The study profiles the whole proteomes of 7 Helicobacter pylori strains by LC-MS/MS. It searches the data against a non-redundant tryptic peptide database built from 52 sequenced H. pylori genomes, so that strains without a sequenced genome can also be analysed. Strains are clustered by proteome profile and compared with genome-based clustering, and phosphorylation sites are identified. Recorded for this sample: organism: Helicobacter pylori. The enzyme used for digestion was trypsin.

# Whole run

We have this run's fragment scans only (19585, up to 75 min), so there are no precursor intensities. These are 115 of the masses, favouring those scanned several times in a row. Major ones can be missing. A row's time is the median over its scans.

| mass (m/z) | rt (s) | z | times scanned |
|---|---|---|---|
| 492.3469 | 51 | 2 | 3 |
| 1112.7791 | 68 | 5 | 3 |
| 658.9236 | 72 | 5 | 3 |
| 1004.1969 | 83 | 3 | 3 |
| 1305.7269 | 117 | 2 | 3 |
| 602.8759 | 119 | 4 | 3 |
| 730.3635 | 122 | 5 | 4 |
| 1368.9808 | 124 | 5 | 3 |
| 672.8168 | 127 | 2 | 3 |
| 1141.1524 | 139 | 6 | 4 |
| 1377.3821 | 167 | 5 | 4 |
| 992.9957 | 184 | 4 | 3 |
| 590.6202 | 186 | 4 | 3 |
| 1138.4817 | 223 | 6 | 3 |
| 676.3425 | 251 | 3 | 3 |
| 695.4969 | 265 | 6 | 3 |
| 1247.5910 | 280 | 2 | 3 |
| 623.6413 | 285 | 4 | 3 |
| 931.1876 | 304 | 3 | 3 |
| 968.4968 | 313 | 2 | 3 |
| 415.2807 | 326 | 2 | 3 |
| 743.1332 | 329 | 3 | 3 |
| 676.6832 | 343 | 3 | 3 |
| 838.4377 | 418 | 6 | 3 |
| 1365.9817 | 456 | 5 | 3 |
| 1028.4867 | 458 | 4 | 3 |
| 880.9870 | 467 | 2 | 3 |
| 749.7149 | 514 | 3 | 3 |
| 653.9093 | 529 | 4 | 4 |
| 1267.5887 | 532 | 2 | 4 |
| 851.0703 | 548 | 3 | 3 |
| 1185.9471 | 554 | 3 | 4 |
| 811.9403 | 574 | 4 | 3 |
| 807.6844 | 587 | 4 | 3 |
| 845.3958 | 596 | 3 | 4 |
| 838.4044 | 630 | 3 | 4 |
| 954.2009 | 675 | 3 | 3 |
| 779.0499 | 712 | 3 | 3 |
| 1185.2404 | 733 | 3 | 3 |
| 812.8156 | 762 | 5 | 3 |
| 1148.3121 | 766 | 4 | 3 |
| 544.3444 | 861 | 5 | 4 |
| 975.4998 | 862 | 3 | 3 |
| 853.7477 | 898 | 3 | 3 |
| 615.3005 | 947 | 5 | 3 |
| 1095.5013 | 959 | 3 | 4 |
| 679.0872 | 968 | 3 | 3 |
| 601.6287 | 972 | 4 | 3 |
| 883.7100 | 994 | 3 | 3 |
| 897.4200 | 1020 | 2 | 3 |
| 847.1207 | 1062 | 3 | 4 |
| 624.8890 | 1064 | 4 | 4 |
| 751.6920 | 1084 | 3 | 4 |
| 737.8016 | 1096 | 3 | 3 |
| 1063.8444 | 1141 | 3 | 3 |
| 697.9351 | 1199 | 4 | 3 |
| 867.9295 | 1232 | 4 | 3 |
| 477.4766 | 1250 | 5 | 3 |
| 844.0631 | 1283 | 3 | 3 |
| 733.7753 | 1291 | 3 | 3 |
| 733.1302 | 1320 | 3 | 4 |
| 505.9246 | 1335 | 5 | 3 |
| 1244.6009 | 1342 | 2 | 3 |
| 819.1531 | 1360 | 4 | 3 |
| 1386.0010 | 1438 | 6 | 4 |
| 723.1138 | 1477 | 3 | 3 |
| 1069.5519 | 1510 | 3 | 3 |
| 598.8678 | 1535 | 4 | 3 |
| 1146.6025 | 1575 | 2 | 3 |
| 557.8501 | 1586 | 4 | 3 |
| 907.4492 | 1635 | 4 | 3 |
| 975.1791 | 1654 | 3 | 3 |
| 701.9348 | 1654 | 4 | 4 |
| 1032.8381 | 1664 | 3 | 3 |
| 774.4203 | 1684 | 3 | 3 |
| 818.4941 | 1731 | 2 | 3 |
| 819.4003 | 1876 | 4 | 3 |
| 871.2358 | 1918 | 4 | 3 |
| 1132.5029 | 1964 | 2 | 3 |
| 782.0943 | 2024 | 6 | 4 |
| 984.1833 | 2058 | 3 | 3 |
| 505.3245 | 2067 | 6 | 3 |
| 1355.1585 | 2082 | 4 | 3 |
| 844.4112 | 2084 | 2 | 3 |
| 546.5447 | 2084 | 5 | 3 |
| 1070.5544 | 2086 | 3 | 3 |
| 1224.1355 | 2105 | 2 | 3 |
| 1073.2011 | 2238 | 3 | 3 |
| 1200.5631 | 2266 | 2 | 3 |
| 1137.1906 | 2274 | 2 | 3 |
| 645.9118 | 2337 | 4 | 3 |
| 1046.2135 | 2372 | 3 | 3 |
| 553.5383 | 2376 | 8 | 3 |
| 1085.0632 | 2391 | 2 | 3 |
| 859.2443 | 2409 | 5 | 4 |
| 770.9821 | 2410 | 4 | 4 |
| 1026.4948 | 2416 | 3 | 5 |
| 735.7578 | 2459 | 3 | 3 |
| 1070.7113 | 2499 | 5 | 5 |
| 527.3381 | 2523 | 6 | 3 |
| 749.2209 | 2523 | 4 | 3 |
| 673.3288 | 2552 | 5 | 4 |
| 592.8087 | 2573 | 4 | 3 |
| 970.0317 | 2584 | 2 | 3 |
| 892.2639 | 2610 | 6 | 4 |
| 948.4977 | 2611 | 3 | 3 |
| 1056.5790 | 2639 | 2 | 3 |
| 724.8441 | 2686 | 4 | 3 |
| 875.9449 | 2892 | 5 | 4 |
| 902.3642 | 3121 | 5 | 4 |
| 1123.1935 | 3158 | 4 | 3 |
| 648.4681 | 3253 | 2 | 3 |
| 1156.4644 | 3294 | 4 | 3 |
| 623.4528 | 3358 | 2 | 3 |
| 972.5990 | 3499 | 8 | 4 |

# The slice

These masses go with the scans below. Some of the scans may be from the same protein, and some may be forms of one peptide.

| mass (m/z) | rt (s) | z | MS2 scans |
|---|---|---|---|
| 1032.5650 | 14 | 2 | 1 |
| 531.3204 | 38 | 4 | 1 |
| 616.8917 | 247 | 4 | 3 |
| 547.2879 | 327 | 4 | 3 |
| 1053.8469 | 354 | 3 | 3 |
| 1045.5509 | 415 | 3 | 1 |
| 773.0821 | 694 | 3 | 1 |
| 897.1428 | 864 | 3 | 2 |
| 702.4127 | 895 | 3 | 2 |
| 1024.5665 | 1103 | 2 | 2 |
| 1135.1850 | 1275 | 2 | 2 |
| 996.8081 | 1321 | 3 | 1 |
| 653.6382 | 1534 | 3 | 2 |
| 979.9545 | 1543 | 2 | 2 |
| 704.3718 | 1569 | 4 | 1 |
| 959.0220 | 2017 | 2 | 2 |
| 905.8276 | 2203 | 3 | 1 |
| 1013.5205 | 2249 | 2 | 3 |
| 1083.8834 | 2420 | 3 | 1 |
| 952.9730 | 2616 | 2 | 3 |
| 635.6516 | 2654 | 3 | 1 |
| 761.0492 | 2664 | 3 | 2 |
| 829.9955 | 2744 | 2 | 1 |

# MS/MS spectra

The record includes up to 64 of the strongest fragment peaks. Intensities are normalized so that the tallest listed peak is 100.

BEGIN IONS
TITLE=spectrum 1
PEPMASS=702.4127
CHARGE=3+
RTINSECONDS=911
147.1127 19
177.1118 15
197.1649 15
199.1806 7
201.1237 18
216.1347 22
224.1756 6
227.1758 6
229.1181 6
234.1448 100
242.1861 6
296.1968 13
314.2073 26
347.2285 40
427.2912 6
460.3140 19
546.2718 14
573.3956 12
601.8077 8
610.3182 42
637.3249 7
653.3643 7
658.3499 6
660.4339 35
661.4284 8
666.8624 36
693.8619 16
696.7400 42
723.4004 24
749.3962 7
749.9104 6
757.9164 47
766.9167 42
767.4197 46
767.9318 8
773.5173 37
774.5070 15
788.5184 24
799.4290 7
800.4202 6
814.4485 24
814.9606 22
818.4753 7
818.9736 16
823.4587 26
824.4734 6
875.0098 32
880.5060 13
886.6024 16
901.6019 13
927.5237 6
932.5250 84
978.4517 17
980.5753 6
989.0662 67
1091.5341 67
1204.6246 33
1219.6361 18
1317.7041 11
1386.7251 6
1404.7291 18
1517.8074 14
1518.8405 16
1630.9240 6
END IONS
Match: KLDLTRAEYEILSLLISK
Certainty: 0.99
Protein: Transcriptional regulatory protein ArsR (arsR, O24973)
Peak identities:
147.1127,y1
199.1806,internal IL-CO
201.1237,internal LS
216.1347,y2-H2O
224.1756,b2-H2O
227.1758,internal IL
229.1181,internal LD
234.1448,y2
242.1861,b2
296.1968,internal ILS-H2O
314.2073,internal ILS
347.2285,y3
427.2912,internal ILSL
460.3140,y4
573.3956,y5
601.8077,b10-NH3^2+
610.3182,b10^2+
658.3499,b11-NH3^2+
660.4339,y6
666.8624,b11^2+
696.7400,precursor-NH3^3+
723.4004,b12^2+
757.9164,b13-H2O^2+
766.9167,b13^2+
767.4197,b13^2+ isotope
773.5173,y7
814.4485,b14-H2O^2+
818.4753,y14^2+
823.4587,b14^2+
875.0098,y15^2+
886.6024,y8
927.5237,b8
932.5250,y16^2+
989.0662,y17^2+
1219.6361,b10

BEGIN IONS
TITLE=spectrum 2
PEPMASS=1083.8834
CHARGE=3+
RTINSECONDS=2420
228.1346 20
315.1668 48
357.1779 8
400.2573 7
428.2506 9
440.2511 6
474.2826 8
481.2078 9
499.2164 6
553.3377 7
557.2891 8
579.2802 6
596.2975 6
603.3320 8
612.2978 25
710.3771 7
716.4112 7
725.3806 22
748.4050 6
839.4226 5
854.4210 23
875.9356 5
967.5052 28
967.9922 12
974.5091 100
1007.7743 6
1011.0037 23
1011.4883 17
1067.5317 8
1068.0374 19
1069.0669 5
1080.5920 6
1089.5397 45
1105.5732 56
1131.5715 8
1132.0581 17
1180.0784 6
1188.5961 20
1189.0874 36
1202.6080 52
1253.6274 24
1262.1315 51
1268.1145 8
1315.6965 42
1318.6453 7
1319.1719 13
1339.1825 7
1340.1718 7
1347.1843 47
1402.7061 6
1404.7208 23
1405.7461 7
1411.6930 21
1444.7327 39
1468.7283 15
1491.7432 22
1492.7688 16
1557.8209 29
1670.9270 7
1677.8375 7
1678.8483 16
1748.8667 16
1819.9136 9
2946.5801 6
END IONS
Match: SLNLEGIFNQLSNAAWSGNKPYELEWLR
Certainty: 0.99
Protein: 2,3,4,5-tetrahydropyridine-2,6-dicarboxylate N-succinyltransferase (dapD, O25343)
Peak identities:
315.1668,b3
357.1779,internal NLE
400.2573,a4
428.2506,b4
474.2826,y3
557.2891,b5
596.2975,b6-H2O
603.3320,y4
710.3771,b7-NH3
716.4112,y5
839.4226,y13^2+
1011.0037,y17^2+
1067.5317,y18^2+
1068.0374,y18^2+ isotope
1105.5732,y8
1131.5715,y19^2+
1180.0784,y20-NH3^2+
1188.5961,y20^2+
1189.0874,y20^2+ isotope
1253.6274,y21-NH3^2+
1262.1315,y21^2+
1318.6453,y22^2+
1347.1843,y23^2+
1402.7061,y24-H2O^2+
1404.7208,y11
1411.6930,y24^2+
1491.7432,y12
1677.8375,y13
1748.8667,y14
1819.9136,y15

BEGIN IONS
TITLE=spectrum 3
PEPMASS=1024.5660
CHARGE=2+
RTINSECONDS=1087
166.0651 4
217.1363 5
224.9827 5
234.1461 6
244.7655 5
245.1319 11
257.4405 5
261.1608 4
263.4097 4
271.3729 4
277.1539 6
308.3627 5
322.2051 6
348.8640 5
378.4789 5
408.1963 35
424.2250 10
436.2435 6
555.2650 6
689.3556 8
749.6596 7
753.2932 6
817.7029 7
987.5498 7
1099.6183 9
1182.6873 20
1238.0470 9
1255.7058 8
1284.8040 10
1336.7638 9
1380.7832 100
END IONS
Match: MLYFLPTPIGNLADITLR
Certainty: 0.90
Protein: Ribosomal RNA small subunit methyltransferase I (rsmI, A0A4Y4UQF3)
Peak identities:
217.1363,a2
245.1319,b2
261.1608,internal FL
277.1539,internal LY
408.1963,b3
424.2250,internal LYF
555.2650,b4
1182.6873,y11
1380.7832,y13

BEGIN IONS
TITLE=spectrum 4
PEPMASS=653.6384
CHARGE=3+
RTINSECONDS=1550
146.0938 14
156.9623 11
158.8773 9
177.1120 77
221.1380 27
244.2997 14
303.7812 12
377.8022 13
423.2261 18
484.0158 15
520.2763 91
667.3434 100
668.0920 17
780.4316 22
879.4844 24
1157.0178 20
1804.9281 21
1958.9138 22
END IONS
Match: DWNEFEMGAVLFPFEK
Certainty: 0.90
Protein: 4Fe-4S binding protein (porD, G5EAS0)
Peak identities:
423.2261,y3
520.2763,y4
667.3434,y5
780.4316,y6
879.4844,y7

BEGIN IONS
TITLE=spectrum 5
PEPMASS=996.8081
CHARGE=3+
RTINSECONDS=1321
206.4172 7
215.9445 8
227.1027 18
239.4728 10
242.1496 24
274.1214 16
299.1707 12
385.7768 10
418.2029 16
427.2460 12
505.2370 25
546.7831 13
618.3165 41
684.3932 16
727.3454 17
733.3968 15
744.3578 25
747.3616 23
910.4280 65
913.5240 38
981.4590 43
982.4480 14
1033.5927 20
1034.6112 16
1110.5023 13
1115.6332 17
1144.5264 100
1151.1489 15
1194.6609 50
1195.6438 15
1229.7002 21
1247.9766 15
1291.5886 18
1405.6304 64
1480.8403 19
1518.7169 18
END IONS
Match: LC[Carbamidomethyl]LEEVC[Carbamidomethyl]LNPELLNFYAYELSGGER
Certainty: 0.99
Protein: Peptide ABC transporter ATP-binding protein (BB468_05160, A0AB36S3B3)
Peak identities:
227.1027,internal PE
274.1214,b2
418.2029,y4
505.2370,y5
618.3165,y6
744.3578,b6
747.3616,y7
910.4280,y8
981.4590,y9
1144.5264,y10
1291.5886,y11
1405.6304,y12
1518.7169,y13

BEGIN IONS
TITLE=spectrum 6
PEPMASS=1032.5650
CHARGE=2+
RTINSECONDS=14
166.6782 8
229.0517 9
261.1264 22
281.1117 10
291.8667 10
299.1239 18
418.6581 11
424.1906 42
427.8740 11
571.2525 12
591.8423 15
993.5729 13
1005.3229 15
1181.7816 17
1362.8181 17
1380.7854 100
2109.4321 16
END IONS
Relative to scan 3, the neutral mass is about 16.00 Da heavier. Recurring here: scan 3's y13. Shifted by that mass: that scan's b2 to 261.1264, b3 to 424.1906, b4 to 571.2525.
Match: M[Oxidation]LYFLPTPIGNLADITLR
Certainty: 0.90
Protein: Ribosomal RNA small subunit methyltransferase I (rsmI, A0A4Y4UQF3)
Peak identities:
261.1264,b2
424.1906,b3
571.2525,b4
591.8423,y11^2+
1380.7854,y13

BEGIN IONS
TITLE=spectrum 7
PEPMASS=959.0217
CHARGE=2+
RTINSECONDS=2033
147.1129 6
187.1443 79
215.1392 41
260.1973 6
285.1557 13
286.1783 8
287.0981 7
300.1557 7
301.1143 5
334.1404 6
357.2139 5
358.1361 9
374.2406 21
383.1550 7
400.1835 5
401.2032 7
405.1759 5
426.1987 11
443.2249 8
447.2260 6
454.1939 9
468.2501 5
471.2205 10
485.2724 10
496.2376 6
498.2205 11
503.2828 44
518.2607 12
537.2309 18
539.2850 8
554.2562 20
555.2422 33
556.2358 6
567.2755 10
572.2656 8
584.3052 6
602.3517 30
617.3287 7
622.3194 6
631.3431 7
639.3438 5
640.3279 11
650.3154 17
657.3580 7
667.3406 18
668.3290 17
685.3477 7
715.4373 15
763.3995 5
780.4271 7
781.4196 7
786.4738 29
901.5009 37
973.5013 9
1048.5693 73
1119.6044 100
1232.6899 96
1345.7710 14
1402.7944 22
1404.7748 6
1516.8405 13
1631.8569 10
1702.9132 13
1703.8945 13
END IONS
Match: TIADNGLLAFDALVENLK
Certainty: 0.99
Protein: Nickel-dependent hydrogenase large subunit (HG562_03740, A0AAE7P6V7)
Peak identities:
147.1129,y1
187.1443,a2
215.1392,b2
260.1973,y2
285.1557,internal NGL
286.1783,b3
287.0981,internal DNG
300.1557,internal IAD
301.1143,internal ADN
334.1404,internal AFD
357.2139,y3-NH3
358.1361,internal ADNG
374.2406,y3
400.1835,internal DNGL
401.2032,b4
405.1759,internal AFDA
447.2260,internal LAFD
485.2724,y4-H2O
498.2205,b5-NH3
503.2828,y4
554.2562,b6-H2O
555.2422,b6-NH3
572.2656,b6
602.3517,y5
657.3580,a7
667.3406,b7-H2O
668.3290,b7-NH3
685.3477,b7
715.4373,y6
780.4271,b8-H2O
786.4738,y7
901.5009,y8
1048.5693,y9
1119.6044,y10
1232.6899,y11
1345.7710,y12
1402.7944,y13
1516.8405,y14
1631.8569,y15
1702.9132,y16

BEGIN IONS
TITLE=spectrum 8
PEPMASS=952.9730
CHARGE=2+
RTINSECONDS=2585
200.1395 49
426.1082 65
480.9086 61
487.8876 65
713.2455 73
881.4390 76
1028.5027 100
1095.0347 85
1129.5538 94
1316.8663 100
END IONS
Match: AKYDANITFVSQAAYDK
Certainty: 0.90
Protein: Urease subunit beta (ureB, P69996)
Peak identities:
200.1395,b2
881.4390,y8
1028.5027,y9
1129.5538,y10

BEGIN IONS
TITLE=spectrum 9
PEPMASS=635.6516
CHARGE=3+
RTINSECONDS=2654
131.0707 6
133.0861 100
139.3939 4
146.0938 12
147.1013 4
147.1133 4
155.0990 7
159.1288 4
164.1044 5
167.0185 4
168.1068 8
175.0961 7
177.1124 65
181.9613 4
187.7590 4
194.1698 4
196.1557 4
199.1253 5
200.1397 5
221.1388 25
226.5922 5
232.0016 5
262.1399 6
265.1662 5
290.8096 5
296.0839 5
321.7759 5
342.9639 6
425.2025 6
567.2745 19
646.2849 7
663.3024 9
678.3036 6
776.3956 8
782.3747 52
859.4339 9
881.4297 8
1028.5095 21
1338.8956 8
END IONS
The same neutral mass as scan 8, at another charge. Recurring here: that scan's b2, y8 and y9.
Match: AKYDANITFVSQAAYDK
Certainty: 0.99
Protein: Urease subunit beta (ureB, P69996)
Peak identities:
147.1133,y1
200.1397,b2
262.1399,y2
425.2025,y3
567.2745,y5
646.2849,b6-NH3
663.3024,b6
678.3036,y6-NH3
776.3956,b7
782.3747,y7
859.4339,b8-H2O
881.4297,y8
1028.5095,y9

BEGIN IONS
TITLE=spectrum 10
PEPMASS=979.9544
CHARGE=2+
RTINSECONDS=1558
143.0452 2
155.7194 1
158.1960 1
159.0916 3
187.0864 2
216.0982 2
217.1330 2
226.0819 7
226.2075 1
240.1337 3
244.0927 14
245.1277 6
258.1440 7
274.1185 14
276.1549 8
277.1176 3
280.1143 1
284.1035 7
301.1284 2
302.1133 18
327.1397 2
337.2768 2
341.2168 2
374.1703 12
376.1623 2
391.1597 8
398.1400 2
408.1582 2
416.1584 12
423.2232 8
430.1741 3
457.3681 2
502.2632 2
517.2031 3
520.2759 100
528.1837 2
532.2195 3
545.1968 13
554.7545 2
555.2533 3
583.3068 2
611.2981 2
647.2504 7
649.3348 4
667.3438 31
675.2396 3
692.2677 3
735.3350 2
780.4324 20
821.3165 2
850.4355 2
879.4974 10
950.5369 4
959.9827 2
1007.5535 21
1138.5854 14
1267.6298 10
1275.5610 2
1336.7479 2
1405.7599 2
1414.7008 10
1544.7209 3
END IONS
Same neutral mass as scan 4, at another charge and at about the same time. Shared peaks include scan 4's y3, y4, y5, y6 and y7.
Match: DWNEFEMGAVLFPFEK
Certainty: 0.99
Protein: 4Fe-4S binding protein (porD, G5EAS0)
Peak identities:
159.0916,imm. W
216.0982,internal NE-CO
217.1330,internal FP-CO
226.0819,internal NE-H2O
244.0927,internal NE
245.1277,internal FP
258.1440,y2-H2O
274.1185,a2
276.1549,y2
277.1176,internal EF
284.1035,b2-H2O
301.1284,internal WN
302.1133,b2
341.2168,internal GAVL
374.1703,internal PFE
391.1597,internal NEF
398.1400,b3-H2O
408.1582,internal FEM
416.1584,b3
423.2232,y3
430.1741,internal WNE
502.2632,y4-H2O
517.2031,a4
520.2759,y4
545.1968,b4
649.3348,y5-H2O
667.3438,y5
675.2396,b5-NH3
692.2677,b5
780.4324,y6
821.3165,b6
879.4974,y7
950.5369,y8
1007.5535,y9
1138.5854,y10
1267.6298,y11
1414.7008,y12

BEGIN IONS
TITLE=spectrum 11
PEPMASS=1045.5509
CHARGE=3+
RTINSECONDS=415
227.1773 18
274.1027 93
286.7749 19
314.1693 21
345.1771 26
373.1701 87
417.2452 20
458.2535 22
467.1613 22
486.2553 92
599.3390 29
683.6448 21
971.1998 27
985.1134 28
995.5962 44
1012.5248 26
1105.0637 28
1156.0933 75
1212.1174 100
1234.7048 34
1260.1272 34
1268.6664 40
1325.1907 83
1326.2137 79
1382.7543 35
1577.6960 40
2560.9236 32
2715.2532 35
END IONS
Match: SADVILINTC[Carbamidomethyl]GFIESAKQESIQTILNAAK
Certainty: 0.60
Protein: Ribosomal protein uS12 methylthiotransferase RimO (rimO, A0A4Y4WVT5), if the peptide is right
Peak identities:
227.1773,internal IL
274.1027,b3
345.1771,a4
373.1701,b4
486.2553,b5
599.3390,b6
1212.1174,y22^2+
1260.1272,y23-NH3^2+
1268.6664,y23^2+
1325.1907,y24^2+

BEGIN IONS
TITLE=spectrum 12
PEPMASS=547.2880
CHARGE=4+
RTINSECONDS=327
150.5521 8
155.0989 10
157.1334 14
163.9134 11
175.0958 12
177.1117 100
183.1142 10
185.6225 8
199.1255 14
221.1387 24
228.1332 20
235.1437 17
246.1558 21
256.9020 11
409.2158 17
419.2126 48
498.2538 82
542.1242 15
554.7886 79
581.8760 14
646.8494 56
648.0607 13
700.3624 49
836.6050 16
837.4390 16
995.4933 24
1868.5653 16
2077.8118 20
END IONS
Match: no confident match

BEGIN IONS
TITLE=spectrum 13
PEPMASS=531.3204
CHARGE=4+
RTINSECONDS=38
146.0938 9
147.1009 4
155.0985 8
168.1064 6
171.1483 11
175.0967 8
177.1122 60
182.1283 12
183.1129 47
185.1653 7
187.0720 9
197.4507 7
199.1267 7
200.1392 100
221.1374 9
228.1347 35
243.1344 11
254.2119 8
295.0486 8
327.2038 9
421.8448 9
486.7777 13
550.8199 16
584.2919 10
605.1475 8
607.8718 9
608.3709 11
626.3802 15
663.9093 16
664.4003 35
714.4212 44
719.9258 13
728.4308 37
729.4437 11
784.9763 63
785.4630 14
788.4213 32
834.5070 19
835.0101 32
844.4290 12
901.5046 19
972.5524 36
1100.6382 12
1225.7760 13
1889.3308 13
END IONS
Match: NIQVVLELLKALEENRLK
Certainty: 0.99
Protein: 2,3,4,5-tetrahydropyridine-2,6-dicarboxylate N-succinyltransferase (dapD, O25343)
Peak identities:
200.1392,a2
228.1347,b2
243.1344,internal LE
327.2038,internal QVV
486.7777,y8^2+
550.8199,y9^2+
663.9093,y11^2+
719.9258,y12-NH3^2+
728.4308,y12^2+
784.9763,y13^2+
788.4213,y6
834.5070,y14^2+
835.0101,y14^2+ isotope
901.5046,y7
972.5524,y8
1100.6382,y9

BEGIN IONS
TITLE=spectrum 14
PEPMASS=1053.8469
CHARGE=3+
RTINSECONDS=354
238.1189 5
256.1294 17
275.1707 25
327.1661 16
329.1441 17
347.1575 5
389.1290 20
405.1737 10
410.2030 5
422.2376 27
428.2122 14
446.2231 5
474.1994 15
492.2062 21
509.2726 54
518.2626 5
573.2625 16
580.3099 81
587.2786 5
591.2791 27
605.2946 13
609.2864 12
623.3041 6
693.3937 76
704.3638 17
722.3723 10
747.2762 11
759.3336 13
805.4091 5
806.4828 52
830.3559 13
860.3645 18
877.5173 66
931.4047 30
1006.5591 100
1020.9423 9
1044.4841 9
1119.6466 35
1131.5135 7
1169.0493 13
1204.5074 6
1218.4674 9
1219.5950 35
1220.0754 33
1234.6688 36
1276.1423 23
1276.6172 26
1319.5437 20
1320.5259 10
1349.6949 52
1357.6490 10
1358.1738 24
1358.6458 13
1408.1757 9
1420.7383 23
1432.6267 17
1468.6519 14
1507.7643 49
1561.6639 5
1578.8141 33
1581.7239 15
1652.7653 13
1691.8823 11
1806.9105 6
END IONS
Match: VSSATYITGDDDKDLASADDIEALIASFGAK
Certainty: 0.99
Protein: Chemotaxis protein (HG562_00790, A0AAE7PHN8)
Peak identities:
256.1294,b3-H2O
275.1707,y3
327.1661,b4-H2O
347.1575,internal SSAT
389.1290,internal TGDD
422.2376,y4
428.2122,b5-H2O
446.2231,b5
509.2726,y5
580.3099,y6
591.2791,b6-H2O
609.2864,b6
693.3937,y7
704.3638,b7-H2O
722.3723,b7
805.4091,b8-H2O
806.4828,y8
877.5173,y9
1006.5591,y10
1020.9423,b20^2+
1119.6466,y11
1169.0493,y23^2+
1219.5950,y24^2+
1234.6688,y12
1276.1423,y25^2+
1349.6949,y13
1357.6490,y26^2+
1408.1757,y27^2+
1420.7383,y14
1468.6519,b14
1507.7643,y15
1578.8141,y16
1581.7239,b15
1652.7653,b16
1691.8823,y17
1806.9105,y18

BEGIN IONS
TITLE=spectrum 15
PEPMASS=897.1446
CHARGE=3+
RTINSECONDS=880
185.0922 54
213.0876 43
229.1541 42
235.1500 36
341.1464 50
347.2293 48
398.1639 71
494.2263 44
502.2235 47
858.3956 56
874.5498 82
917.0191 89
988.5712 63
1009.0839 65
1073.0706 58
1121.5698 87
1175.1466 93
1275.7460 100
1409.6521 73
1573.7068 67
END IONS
Match: DPQGFEALIDSEIGTKNPLGFISLK
Certainty: 0.90
Protein: Membrane protein insertase YidC (yidC, A0A7K1NZM4)
Peak identities:
185.0922,a2
213.0876,b2
341.1464,b3
347.2293,y3
398.1639,b4
858.3956,b8
874.5498,y8
988.5712,y9
1175.1466,y22^2+
1573.7068,b15

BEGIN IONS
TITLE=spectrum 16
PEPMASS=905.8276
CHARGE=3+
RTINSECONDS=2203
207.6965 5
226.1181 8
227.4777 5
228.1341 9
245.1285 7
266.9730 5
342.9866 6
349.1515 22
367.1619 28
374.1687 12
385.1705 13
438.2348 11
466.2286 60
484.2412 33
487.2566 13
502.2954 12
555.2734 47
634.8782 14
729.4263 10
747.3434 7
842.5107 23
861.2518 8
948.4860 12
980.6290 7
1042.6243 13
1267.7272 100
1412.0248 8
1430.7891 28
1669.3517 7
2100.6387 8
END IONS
Match: QVSSVALNPFELYPQSLINLNIQK
Certainty: 0.90
Protein: a variant or close relative of Phosphoglucosamine mutase (EC518_04465, A0A438XPM6)
Peak identities:
226.1181,internal PQ
228.1341,b2
245.1285,internal PF
374.1687,internal PFE
385.1705,b4-NH3
484.2412,b5-NH3
487.2566,internal PFEL
502.2954,y4
555.2734,b6-NH3
729.4263,y6
842.5107,y7
1042.6243,y9
1267.7272,y11
1430.7891,y12

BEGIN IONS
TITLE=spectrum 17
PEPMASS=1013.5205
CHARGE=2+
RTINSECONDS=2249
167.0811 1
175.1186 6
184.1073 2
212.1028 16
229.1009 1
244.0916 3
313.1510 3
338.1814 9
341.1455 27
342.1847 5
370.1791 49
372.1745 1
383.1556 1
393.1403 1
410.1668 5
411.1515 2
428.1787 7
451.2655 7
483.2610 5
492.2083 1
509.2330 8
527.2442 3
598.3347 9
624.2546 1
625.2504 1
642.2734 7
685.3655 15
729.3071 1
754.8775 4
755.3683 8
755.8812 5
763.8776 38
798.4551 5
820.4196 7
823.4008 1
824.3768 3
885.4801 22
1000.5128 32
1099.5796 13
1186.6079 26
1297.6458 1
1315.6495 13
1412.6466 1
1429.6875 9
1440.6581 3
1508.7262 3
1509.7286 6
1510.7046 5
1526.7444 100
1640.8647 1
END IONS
Match: C[Carbamidomethyl]ILLPNESVDSLSFLYR
Certainty: 0.99
Protein: a variant or close relative of NADH-quinone oxidoreductase (DD776_06975, A0A438YY51)
Peak identities:
175.1186,y1
184.1073,internal PN-CO
212.1028,internal PN
244.0916,internal NE
338.1814,y2
341.1455,internal PNE
428.1787,internal PNES
451.2655,y3
527.2442,internal PNESV
598.3347,y4
642.2734,internal PNESVD
685.3655,y5
754.8775,y13-H2O^2+
755.3683,y13-NH3^2+
763.8776,y13^2+
798.4551,y6
820.4196,y14^2+
823.4008,b7-NH3
885.4801,y7
1000.5128,y8
1099.5796,y9
1186.6079,y10
1297.6458,y11-H2O
1315.6495,y11
1429.6875,y12
1508.7262,y13-H2O
1509.7286,y13-NH3
1526.7444,y13

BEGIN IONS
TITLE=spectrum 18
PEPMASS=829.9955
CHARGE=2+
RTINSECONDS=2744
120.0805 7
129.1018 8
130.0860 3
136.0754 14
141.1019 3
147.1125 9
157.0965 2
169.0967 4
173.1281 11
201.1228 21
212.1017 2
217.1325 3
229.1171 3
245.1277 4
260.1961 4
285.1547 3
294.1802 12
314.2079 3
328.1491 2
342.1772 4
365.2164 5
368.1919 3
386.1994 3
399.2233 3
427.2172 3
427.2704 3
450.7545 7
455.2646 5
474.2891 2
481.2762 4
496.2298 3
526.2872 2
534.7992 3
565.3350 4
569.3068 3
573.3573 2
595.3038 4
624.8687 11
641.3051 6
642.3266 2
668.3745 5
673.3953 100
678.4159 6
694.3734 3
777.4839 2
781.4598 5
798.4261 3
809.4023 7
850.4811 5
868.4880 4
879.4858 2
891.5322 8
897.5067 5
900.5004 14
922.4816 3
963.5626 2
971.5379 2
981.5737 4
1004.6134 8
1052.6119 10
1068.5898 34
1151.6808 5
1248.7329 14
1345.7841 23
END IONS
Match: SLLPPFLNVLSLAFK
Certainty: 0.75
Peak identities:
120.0805,imm. F
129.1018,y1-H2O
130.0860,y1-NH3
147.1125,y1
173.1281,a2
201.1228,b2
217.1325,internal PF-CO
245.1277,internal PF
294.1802,y2
314.2079,b3
342.1772,internal PPF
365.2164,y3
455.2646,internal LPPF
565.3350,y5
569.3068,internal PPFLN
624.8687,y11^2+
668.3745,internal PPFLNV
673.3953,y12^2+
678.4159,y6
777.4839,y7
891.5322,y8
963.5626,b9-H2O
981.5737,b9
1004.6134,y9
1151.6808,y10
1248.7329,y11
1345.7841,y12

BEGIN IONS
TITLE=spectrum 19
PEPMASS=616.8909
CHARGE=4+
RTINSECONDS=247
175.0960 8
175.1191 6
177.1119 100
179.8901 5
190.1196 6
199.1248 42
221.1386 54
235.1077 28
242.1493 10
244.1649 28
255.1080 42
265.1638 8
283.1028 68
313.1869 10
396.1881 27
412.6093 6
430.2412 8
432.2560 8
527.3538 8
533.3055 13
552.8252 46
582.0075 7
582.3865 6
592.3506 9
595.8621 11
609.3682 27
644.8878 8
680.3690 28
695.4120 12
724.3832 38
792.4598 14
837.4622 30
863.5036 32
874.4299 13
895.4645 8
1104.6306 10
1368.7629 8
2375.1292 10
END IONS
Match: unknown

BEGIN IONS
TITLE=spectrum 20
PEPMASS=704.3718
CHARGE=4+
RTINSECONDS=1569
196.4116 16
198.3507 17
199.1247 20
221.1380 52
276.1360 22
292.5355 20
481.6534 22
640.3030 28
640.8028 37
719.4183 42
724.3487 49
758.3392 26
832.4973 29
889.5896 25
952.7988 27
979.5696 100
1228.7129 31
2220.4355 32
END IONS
Match: SPYKHTSYSLDPAIFQFLFNLGIR
Certainty: 0.60
Protein: Outer membrane protein (AM496_06810, A0ABD4B4A8), if the peptide is right
Peak identities:
276.1360,internal FQ
640.3030,b11^2+
640.8028,b11^2+ isotope
719.4183,y6
724.3487,b13^2+
832.4973,y7
979.5696,y8

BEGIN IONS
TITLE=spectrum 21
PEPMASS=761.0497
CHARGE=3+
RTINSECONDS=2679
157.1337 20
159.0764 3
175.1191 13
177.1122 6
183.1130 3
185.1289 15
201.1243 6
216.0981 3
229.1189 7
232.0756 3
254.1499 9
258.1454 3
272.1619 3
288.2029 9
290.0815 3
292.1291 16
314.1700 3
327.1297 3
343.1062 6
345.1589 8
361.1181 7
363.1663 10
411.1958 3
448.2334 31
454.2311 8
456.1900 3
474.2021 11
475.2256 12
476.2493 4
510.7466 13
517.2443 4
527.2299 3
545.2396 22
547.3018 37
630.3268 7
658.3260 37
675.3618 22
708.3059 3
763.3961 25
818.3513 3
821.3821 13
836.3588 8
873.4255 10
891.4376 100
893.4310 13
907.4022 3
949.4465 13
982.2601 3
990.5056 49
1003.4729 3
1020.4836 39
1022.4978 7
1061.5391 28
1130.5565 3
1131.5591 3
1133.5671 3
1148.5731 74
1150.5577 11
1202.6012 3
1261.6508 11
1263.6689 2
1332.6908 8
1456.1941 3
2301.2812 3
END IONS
Match: AIEC[Carbamidomethyl]AIYQAISAVESQVC[Carbamidomethyl]LR
Certainty: 0.99
Protein: Phosphate acyltransferase (plsX, O24993)
Peak identities:
157.1337,a2
159.0764,internal SA
175.1191,y1
183.1130,internal IS-H2O
185.1289,b2
201.1243,internal IS
216.0981,internal SQ
229.1189,internal VE
232.0756,internal C[Carbamidomethyl]A
254.1499,internal AIS-H2O
258.1454,internal SAV
272.1619,internal AIS
288.2029,y2
290.0815,internal EC[Carbamidomethyl]
292.1291,internal YQ
314.1700,b3
343.1062,internal EC[Carbamidomethyl]A-H2O
345.1589,internal C[Carbamidomethyl]AI
361.1181,internal EC[Carbamidomethyl]A
363.1663,internal YQA
448.2334,y3
456.1900,b4-H2O
474.2021,b4
476.2493,internal AIYQ
517.2443,a5
527.2299,b5-H2O
545.2396,b5
547.3018,y4
630.3268,a6
658.3260,b6
675.3618,y5
821.3821,b7
873.4255,y7-H2O
891.4376,y7
949.4465,b8
990.5056,y8
1020.4836,b9
1061.5391,y9
1130.5565,y10-H2O
1131.5591,y10-H2O isotope
1133.5671,b10
1148.5731,y10
1261.6508,y11
1332.6908,y12

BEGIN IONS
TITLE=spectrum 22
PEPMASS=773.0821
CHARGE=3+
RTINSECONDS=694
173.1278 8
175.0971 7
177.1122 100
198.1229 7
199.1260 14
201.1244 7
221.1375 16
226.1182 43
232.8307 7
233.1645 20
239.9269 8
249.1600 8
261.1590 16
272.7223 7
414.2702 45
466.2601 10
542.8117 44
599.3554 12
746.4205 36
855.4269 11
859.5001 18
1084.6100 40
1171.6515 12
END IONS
Match: FLIEGFYYLSPQIFNAPGIK
Certainty: 0.85
Peak identities:
173.1278,internal LS-CO
198.1229,internal PQ-CO
199.1260,y4-NH3^2+
201.1244,internal LS
226.1182,internal PQ
233.1645,a2
261.1590,b2
414.2702,y4
542.8117,y10^2+
599.3554,y6
746.4205,y7
859.5001,y8
1084.6100,y10
1171.6515,y11

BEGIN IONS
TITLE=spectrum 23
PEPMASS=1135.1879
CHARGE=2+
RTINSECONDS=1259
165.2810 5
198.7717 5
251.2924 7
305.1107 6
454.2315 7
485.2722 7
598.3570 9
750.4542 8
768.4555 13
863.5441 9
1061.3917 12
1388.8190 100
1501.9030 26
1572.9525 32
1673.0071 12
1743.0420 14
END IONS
Match: ATALGLAVAIPTLIAYNSLLRK
Certainty: 0.60
Protein: Biopolymer transport protein ExbB (exbB, O25897), if the peptide is right
Peak identities:
598.3570,b7
750.4542,b9-H2O
768.4555,b9
1388.8190,y12
1501.9030,y13
1572.9525,y14
1743.0420,y16

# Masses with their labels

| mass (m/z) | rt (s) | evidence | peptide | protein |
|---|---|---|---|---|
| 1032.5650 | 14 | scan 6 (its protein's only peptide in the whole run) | M[Oxidation]LYFLPTPIGNLADITLR | rsmI (rests on one peptide) |
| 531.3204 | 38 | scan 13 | NIQVVLELLKALEENRLK | dapD |
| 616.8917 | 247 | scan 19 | not assigned | - |
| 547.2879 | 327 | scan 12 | not assigned | - |
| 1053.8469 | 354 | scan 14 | VSSATYITGDDDKDLASADDIEALIASFGAK | Chemotaxis protein (A0AAE7PHN8) |
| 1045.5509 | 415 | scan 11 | SADVILINTC[Carbamidomethyl]GFIESAKQESIQTILNAAK (uncertain) | rimO, if the peptide is right |
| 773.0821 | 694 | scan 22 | FLIEGFYYLSPQIFNAPGIK | - |
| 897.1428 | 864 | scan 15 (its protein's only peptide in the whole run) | DPQGFEALIDSEIGTKNPLGFISLK | yidC (rests on one peptide) |
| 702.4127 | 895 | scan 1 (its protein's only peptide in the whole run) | KLDLTRAEYEILSLLISK | arsR (rests on one peptide) |
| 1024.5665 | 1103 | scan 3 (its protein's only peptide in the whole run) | MLYFLPTPIGNLADITLR | rsmI (rests on one peptide) |
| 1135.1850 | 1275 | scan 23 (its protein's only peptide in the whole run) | ATALGLAVAIPTLIAYNSLLRK (uncertain) | exbB, if the peptide is right (rests on one peptide) |
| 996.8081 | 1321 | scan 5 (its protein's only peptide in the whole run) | LC[Carbamidomethyl]LEEVC[Carbamidomethyl]LNPELLNFYAYELSGGER | Peptide ABC transporter ATP-binding protein (A0AB36S3B3) (rests on one peptide) |
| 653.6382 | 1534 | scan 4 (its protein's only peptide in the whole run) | DWNEFEMGAVLFPFEK | porD (rests on one peptide) |
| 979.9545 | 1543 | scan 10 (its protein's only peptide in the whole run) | DWNEFEMGAVLFPFEK | porD (rests on one peptide) |
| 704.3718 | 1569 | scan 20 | SPYKHTSYSLDPAIFQFLFNLGIR (uncertain) | Outer membrane protein (A0ABD4B4A8), if the peptide is right |
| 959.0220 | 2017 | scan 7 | TIADNGLLAFDALVENLK | Nickel-dependent hydrogenase large subunit (A0AAE7P6V7) |
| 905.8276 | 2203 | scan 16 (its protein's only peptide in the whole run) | QVSSVALNPFELYPQSLINLNIQK | a variant or close relative of Phosphoglucosamine mutase (A0A438XPM6) (rests on one peptide) |
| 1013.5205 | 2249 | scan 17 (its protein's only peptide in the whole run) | C[Carbamidomethyl]ILLPNESVDSLSFLYR | a variant or close relative of NADH-quinone oxidoreductase (A0A438YY51) (rests on one peptide) |
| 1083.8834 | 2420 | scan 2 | SLNLEGIFNQLSNAAWSGNKPYELEWLR | dapD |
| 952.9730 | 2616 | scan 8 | AKYDANITFVSQAAYDK | ureB |
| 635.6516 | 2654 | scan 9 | AKYDANITFVSQAAYDK | ureB |
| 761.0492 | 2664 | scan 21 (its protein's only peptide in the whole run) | AIEC[Carbamidomethyl]AIYQAISAVESQVC[Carbamidomethyl]LR | plsX (rests on one peptide) |
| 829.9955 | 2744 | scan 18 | SLLPPFLNVLSLAFK (uncertain) | - |

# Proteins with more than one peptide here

- Scans 2 and 13: 2 peptides of 2,3,4,5-tetrahydropyridine-2,6-dicarboxylate N-succinyltransferase (dapD, O25343). These scans cover residues 108-125 and 166-193 of its 401 residues.